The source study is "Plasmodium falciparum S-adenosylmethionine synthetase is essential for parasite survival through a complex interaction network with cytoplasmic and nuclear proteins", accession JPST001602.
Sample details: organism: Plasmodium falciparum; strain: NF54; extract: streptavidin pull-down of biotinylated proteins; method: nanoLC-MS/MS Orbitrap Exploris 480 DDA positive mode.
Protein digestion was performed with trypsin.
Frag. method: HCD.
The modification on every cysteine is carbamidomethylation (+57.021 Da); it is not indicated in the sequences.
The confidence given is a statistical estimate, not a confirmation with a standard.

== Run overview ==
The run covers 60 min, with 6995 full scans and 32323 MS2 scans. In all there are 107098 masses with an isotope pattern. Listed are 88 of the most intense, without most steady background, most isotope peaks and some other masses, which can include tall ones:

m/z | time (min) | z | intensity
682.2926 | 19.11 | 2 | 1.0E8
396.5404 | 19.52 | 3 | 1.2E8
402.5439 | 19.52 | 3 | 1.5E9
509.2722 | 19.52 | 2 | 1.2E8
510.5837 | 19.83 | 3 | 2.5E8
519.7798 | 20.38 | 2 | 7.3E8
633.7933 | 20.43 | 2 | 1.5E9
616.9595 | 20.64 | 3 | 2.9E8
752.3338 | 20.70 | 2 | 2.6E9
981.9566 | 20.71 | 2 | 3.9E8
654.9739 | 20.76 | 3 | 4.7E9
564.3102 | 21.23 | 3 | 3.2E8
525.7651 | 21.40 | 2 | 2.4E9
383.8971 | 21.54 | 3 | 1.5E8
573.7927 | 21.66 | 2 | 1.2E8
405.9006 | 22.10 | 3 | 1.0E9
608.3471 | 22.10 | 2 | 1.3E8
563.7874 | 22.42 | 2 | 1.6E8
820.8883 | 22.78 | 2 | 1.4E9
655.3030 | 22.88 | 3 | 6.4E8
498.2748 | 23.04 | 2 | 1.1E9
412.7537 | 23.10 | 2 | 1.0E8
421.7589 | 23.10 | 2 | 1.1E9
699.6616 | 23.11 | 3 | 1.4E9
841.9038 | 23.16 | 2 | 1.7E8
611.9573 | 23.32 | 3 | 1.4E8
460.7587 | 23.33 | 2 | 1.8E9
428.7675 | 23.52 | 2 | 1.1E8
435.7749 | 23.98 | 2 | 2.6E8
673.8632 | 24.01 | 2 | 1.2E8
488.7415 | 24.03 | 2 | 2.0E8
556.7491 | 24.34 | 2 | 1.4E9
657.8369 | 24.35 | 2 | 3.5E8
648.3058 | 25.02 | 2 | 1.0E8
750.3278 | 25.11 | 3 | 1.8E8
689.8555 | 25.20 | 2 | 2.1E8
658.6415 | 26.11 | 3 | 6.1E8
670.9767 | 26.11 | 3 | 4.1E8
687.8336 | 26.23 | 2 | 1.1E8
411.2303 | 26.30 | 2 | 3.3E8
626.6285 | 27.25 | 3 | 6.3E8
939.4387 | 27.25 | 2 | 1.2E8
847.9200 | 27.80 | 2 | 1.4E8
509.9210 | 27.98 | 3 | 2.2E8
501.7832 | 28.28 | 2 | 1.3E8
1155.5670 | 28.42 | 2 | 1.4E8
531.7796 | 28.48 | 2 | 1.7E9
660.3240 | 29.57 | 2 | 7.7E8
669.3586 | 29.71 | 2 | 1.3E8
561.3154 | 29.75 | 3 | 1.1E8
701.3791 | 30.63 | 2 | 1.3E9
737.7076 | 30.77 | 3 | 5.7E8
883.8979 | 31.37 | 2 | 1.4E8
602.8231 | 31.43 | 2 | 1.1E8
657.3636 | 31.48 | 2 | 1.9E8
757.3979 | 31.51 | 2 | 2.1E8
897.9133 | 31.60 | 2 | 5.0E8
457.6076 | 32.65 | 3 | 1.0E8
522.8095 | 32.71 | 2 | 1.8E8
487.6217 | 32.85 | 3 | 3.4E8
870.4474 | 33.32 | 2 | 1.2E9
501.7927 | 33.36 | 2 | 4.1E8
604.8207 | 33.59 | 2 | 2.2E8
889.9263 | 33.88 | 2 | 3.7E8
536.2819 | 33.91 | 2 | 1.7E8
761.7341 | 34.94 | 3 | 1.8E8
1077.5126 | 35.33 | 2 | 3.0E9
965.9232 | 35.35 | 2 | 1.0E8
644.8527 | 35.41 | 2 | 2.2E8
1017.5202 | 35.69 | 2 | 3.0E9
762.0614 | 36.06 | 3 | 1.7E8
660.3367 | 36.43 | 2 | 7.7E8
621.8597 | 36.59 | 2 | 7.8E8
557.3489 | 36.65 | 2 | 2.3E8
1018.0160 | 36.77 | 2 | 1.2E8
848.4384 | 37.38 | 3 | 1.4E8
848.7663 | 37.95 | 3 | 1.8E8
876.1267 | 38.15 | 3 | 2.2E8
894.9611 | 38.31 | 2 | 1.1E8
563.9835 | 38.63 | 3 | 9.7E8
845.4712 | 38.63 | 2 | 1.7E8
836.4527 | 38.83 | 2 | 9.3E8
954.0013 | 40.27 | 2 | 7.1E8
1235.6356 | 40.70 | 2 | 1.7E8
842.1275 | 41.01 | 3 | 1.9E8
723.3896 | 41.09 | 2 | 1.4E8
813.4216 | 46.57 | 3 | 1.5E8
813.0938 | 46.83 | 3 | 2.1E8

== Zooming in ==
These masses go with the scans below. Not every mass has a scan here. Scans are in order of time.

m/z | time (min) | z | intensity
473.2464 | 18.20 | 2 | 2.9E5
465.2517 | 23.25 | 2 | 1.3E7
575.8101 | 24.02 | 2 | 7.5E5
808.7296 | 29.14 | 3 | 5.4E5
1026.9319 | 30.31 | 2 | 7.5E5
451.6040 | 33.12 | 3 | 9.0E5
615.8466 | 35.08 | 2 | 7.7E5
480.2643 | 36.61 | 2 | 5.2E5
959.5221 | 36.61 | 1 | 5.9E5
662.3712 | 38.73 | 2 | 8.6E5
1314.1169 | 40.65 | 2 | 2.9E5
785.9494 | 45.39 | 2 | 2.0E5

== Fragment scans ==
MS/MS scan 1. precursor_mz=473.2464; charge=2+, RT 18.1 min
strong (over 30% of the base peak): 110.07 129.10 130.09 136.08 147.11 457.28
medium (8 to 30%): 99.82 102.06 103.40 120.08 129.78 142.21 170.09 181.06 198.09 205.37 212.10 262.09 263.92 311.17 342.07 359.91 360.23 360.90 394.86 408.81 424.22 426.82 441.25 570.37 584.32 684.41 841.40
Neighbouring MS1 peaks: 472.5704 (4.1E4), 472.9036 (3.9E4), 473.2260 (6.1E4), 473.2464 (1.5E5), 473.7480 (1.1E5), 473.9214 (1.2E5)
Peak assignments: 147.11 y1 +K, 360.23 y3 +NV, 457.28 y4 +P, 570.37 y5 +L, 684.41 y6 +N, 262.09 b2 +NM(ox), 129.10 y1-H2O, 130.09 y1-NH3, 198.09 b2-CH4SO, 441.25 parent-CH4SO 2+, 311.17 int(PNV)
Shortlist: {"NM(ox)NLPNVK": 0.99}

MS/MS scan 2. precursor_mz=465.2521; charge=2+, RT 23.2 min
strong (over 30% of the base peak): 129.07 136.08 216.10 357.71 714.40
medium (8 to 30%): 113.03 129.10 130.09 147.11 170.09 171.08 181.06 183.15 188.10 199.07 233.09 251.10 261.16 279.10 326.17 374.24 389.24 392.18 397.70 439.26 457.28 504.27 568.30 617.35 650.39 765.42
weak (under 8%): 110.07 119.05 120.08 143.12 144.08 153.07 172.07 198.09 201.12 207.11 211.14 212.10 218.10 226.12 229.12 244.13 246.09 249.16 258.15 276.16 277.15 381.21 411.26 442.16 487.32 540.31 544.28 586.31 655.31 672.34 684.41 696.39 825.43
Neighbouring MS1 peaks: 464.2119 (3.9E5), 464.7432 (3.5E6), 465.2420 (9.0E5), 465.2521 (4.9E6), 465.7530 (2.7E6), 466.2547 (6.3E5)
Peak assignments: 147.11 y1 +K, 276.16 y2 +E, 389.24 y3 +L, 504.27 y4 +D, 617.35 y5 +L, 714.40 y6 +P, 357.71 y6 2+, 216.10 b2 +TN, 129.10 y1-H2O, 130.09 y1-NH3, 258.15 y2-H2O, 696.39 y6-H2O, 198.09 b2-H2O, 199.07 b2-NH3, 188.10 a2, 326.17 int(PLD), 439.26 int(PLDL), 568.30 int(PLDLE)
Shortlist: {"TNPLDLEK": 0.99}

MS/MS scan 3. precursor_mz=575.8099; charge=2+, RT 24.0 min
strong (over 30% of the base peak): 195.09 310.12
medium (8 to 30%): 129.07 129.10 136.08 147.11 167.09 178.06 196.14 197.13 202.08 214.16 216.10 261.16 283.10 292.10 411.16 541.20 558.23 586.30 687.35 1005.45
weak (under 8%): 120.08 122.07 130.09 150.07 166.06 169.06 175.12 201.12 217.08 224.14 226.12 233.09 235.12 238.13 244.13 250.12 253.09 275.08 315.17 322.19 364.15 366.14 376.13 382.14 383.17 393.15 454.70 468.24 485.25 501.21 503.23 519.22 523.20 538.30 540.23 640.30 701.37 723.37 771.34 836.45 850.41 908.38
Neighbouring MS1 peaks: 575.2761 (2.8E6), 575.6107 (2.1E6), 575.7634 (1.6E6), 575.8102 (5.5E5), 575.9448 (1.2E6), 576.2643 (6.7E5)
Peak assignments: 147.11 y1 +K, 723.37 y6, 836.45 y7 +L, 216.10 b2 +TN, 315.17 b3 +V, 129.10 y1-H2O, 130.09 y1-NH3, 136.08 imm(Y)
Shortlist: {"TNVLNAEVYK": 0.90}
Further peaks fit a co-eluting peptide: EGNYTTYFR/2 at m/z 575.76, with 175.12 y1, 322.19 y2, 485.25 y3, 586.30 y4, 687.35 y5, 850.41 y6

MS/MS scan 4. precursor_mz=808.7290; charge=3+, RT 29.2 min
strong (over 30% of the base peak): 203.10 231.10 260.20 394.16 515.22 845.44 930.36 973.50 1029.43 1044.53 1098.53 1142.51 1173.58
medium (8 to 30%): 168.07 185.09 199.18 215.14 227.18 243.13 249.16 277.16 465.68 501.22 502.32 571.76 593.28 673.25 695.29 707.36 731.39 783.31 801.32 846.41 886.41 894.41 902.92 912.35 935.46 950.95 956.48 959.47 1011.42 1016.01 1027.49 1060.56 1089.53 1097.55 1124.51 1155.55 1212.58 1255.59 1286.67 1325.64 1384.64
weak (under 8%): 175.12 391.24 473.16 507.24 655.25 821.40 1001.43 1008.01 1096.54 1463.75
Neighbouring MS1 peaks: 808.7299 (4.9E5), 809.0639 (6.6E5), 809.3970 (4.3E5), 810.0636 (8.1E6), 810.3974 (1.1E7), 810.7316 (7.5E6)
Peak assignments: 260.20 y2 +LK, 391.24 y3 +M, 821.40 y7, 935.46 y8 +N, 1098.53 y9 +Y, 1325.64 y11 +LN, 902.92 y15 2+, 959.47 y16 2+ +L, 1016.01 y17 2+ +L, 1097.55 y18 2+ +Y, 231.10 b2 +TE, 394.16 b3 +Y, 507.24 b4 +L, 1212.58 b10, 894.41 y15-NH3 2+, 950.95 y16-NH3 2+, 203.10 a2
Shortlist: {"TEYLLNNNHLNYNNTTNMLK": 0.99}

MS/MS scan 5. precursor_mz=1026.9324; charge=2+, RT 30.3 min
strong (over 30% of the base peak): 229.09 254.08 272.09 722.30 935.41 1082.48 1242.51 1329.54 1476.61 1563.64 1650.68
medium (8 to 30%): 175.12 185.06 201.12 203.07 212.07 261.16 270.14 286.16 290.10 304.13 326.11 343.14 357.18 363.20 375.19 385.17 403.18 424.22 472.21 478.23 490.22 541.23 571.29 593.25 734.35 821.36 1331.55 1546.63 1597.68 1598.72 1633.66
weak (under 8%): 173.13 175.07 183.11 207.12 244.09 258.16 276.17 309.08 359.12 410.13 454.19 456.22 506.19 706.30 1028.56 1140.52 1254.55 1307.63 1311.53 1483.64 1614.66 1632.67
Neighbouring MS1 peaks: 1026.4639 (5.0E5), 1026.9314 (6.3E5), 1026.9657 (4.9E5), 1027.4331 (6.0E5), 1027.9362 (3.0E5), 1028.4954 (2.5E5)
Peak assignments: 175.12 y1 +R, 276.17 y2 +T, 363.20 y3 +S, 478.23 y4 +D, 593.25 y5 +D, 722.30 y6 +E, 821.36 y7 +V, 935.41 y8 +N, 1082.48 y9 +F, 1242.51 y10 +C, 1329.54 y11 +S, 1476.61 y12 +F, 1563.64 y13 +S, 1650.68 y14 +S, 203.07 b2 +DS, 290.10 b3 +S, 403.18 b4 +I, 490.22 b5 +S, 1331.55 b12, 1311.53 y11-H2O, 1632.67 y14-H2O, 185.06 b2-H2O, 272.09 b3-H2O, 385.17 b4-H2O, 472.21 b5-H2O, 706.30 b7-H2O, 175.07 a2, 375.19 a4, 173.13 int(SI-CO), 183.11 int(SI-H2O), 201.12 int(SI), 1633.66 y14-H2O 13C
Shortlist: {"DSSISSFSCFNVEDDSTR": 0.99}
Further peaks fit a co-eluting peptide: NNNINNDLENYYFYNK/2 at m/z 1026.46, with 229.09 b2, 261.16 y2, 343.14 b3, 424.22 y3, 456.22 b4, 571.29 y4, 734.35 y5

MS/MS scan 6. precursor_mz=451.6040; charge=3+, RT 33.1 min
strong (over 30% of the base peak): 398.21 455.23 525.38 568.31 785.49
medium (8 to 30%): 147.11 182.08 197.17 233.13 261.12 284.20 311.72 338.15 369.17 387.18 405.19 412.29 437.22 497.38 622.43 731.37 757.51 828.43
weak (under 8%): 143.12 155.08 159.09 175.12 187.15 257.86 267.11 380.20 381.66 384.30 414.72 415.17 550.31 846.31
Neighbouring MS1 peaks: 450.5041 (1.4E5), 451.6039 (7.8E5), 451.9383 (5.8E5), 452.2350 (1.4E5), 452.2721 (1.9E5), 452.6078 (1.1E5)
Peak assignments: 147.11 y1 +K, 398.21 y4 +PD(-h2o)G, 455.23 y5 +G, 568.31 y6 +L, 731.37 y7 +Y, 828.43 y8 +P, 414.72 y8 2+, 412.29 b4, 525.38 b5 +L, 622.43 b6 +P, 311.72 b6 2+, 785.49 b7 +Y, 380.20 y4-H2O, 437.22 y5-H2O, 384.30 a4, 497.38 a5, 155.08 int(GP), 233.13 int(PY-CO), 261.12 int(PY), 284.20 int(LGI)
Shortlist: {"KLGILPYLGPD(-h2o)GK": 0.85, "other": 0.15}

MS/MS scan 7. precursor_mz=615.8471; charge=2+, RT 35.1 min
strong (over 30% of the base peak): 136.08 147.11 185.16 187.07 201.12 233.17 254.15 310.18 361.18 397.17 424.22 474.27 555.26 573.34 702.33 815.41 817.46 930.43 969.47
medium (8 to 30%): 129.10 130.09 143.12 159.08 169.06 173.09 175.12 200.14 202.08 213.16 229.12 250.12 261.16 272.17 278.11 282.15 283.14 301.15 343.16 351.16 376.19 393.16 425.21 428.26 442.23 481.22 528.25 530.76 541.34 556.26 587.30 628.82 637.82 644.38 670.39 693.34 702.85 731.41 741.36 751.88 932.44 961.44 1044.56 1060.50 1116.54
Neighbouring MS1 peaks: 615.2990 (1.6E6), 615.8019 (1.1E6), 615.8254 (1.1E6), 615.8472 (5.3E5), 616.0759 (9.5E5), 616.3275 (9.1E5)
Peak assignments: 175.12 y1 +R, 272.17 y2 +P, 428.26 y4 +GV, 541.34 y5 +L, 670.39 y6 +E, 817.46 y7 +F, 301.15 b3 +VSN, 283.14 b3-H2O
Shortlist: {"VSNIFELGVPR": 0.90}
Further peaks fit a co-eluting peptide: VLETHEDHVITEVLNSAVIGER/4 at m/z 615.82, with 213.16 b2, 361.18 y3, 474.27 y4, 573.34 y5, 644.38 y6, 731.41 y7, 961.44 b8, 1060.50 b9

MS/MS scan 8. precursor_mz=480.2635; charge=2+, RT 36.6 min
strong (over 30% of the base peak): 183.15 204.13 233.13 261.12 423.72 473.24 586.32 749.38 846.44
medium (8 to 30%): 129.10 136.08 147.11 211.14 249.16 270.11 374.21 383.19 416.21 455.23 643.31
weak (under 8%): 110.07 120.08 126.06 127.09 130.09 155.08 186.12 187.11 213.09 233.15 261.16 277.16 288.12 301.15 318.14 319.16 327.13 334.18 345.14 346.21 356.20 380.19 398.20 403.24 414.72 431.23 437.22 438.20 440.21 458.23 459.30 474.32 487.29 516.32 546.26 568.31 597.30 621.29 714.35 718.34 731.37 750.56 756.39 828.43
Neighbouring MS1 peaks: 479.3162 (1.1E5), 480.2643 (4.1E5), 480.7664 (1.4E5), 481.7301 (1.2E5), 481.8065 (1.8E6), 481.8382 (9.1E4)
Peak assignments: 147.11 y1 +K, 204.13 y2 +G, 319.16 y3 +D, 416.21 y4 +P, 473.24 y5 +G, 586.32 y6 +L, 749.38 y7 +Y, 846.44 y8 +P, 423.72 y8 2+, 211.14 b2 +LP, 374.21 b3 +Y, 487.29 b4 +L, 756.39 b7 +GPD, 129.10 y1-H2O, 130.09 y1-NH3, 186.12 y2-H2O, 187.11 y2-NH3, 301.15 y3-H2O, 398.20 y4-H2O, 455.23 y5-H2O, 568.31 y6-H2O, 731.37 y7-H2O, 828.43 y8-H2O, 414.72 y8-H2O 2+, 356.20 b3-H2O, 183.15 a2, 346.21 a3, 127.09 int(GP-CO), 155.08 int(GP), 213.09 int(PD), 233.13 int(PY-CO), 249.16 int(YL-CO), 261.12 int(PY), 270.11 int(GPD), 277.16 int(YL), 327.13 int(GPDG), 334.18 int(YLG), 383.19 int(LGPD), 431.23 int(PYLG), 643.31 int(PYLGPD), 136.08 imm(Y)
Shortlist: {"LPYLGPDGK": 0.99}

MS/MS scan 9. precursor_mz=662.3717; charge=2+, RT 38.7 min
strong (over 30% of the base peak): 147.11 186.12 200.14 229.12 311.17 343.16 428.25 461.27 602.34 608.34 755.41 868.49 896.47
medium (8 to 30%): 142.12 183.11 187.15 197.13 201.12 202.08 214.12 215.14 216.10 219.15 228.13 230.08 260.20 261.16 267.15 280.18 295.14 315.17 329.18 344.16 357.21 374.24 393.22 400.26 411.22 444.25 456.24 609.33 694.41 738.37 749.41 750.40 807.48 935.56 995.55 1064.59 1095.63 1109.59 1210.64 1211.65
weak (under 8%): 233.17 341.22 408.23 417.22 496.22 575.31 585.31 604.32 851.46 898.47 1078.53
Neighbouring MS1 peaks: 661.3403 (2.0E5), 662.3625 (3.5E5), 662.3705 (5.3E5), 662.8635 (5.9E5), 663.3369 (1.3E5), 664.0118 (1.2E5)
Peak assignments: 147.11 y1 +K, 260.20 y2 +L, 374.24 y3 +N, 461.27 y4 +S, 608.34 y5 +F, 755.41 y6 +F, 868.49 y7 +I, 1095.63 y9 +NI, 1210.64 y10 +D, 229.12 b2 +ID, 343.16 b3 +N, 357.21 y3-NH3, 444.25 y4-NH3, 201.12 a2, 315.17 a3, 200.14 int(NI-CO), 202.08 int(SN), 228.13 int(NI), 230.08 int(DN), 233.17 int(IF-CO), 261.16 int(IF), 267.15 int(FF-CO), 295.14 int(FF), 341.22 int(NII), 408.23 int(IFF), 1211.65 y10 13C
Shortlist: {"IDNIIFFSNLK": 0.99}
Further peaks fit a co-eluting peptide: LTNVFFPMNIK/2 at m/z 662.36, with 215.14 b2, 329.18 b3, 428.25 b4, 602.34 y5, 749.41 y6, 896.47 y7, 995.55 y8

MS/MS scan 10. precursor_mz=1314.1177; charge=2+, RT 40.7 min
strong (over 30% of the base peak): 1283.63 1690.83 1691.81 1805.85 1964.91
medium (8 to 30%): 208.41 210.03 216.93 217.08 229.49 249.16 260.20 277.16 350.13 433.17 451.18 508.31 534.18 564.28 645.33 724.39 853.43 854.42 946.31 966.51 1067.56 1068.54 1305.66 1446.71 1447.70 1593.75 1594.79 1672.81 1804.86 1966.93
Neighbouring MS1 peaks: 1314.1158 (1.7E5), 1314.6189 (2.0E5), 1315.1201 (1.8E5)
Peak assignments: 260.20 y2 +LK, 508.31 y4 +TF, 724.39 y6 +TD, 853.43 y7 +E, 966.51 y8 +L, 1067.56 y9 +T, 1283.63 y11 +TD, 1446.71 y12 +Y, 1593.75 y13 +F, 1690.83 y14 +P, 1804.86 y15 +N, 1964.91 y16 +C, 277.16 b2 +IY, 564.28 b5 +ADT, 1672.81 y14-H2O, 645.33 b6-H2O, 249.16 a2, 217.08 int(DT), 350.13 int(YAD), 451.18 int(YADT)
Shortlist: {"IYADTVCNPFYTDTLETDTFLK": 0.99}

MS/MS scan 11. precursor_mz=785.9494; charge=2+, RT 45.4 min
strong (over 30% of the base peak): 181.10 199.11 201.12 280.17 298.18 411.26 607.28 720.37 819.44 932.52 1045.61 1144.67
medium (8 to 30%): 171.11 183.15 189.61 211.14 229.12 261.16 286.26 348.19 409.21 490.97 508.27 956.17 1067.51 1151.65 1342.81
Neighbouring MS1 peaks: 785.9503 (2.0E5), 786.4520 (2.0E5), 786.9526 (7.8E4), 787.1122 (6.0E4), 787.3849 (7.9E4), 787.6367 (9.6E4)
Peak assignments: 348.19 y4, 607.28 y7 +GMA, 720.37 y8 +I, 819.44 y9 +V, 932.52 y10 +I, 1045.61 y11 +I, 1144.67 y12 +V, 229.12 b2 +DL, 409.21 b4-H2O, 508.27 b5-H2O, 201.12 a2, 298.18 a3, 171.11 int(IG), 181.10 int(PT-H2O), 183.15 int(LP-CO), 199.11 int(PT), 211.14 int(LP), 411.26 int(LPTV)
Shortlist: {"DLPTVIIVIGMAGSGK": 0.99}

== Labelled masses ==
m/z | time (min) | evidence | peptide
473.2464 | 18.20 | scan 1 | NM(ox)NLPNVK
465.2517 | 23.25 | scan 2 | TNPLDLEK
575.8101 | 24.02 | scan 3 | TNVLNAEVYK
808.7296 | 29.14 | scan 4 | TEYLLNNNHLNYNNTTNMLK
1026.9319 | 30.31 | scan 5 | DSSISSFSCFNVEDDSTR
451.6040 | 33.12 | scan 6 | KLGILPYLGPD(-h2o)GK
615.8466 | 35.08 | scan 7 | VSNIFELGVPR
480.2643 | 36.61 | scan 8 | LPYLGPDGK
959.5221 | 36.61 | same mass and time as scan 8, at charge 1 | LPYLGPDGK
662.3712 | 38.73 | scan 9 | IDNIIFFSNLK
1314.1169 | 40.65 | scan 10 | IYADTVCNPFYTDTLETDTFLK
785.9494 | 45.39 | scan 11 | DLPTVIIVIGMAGSGK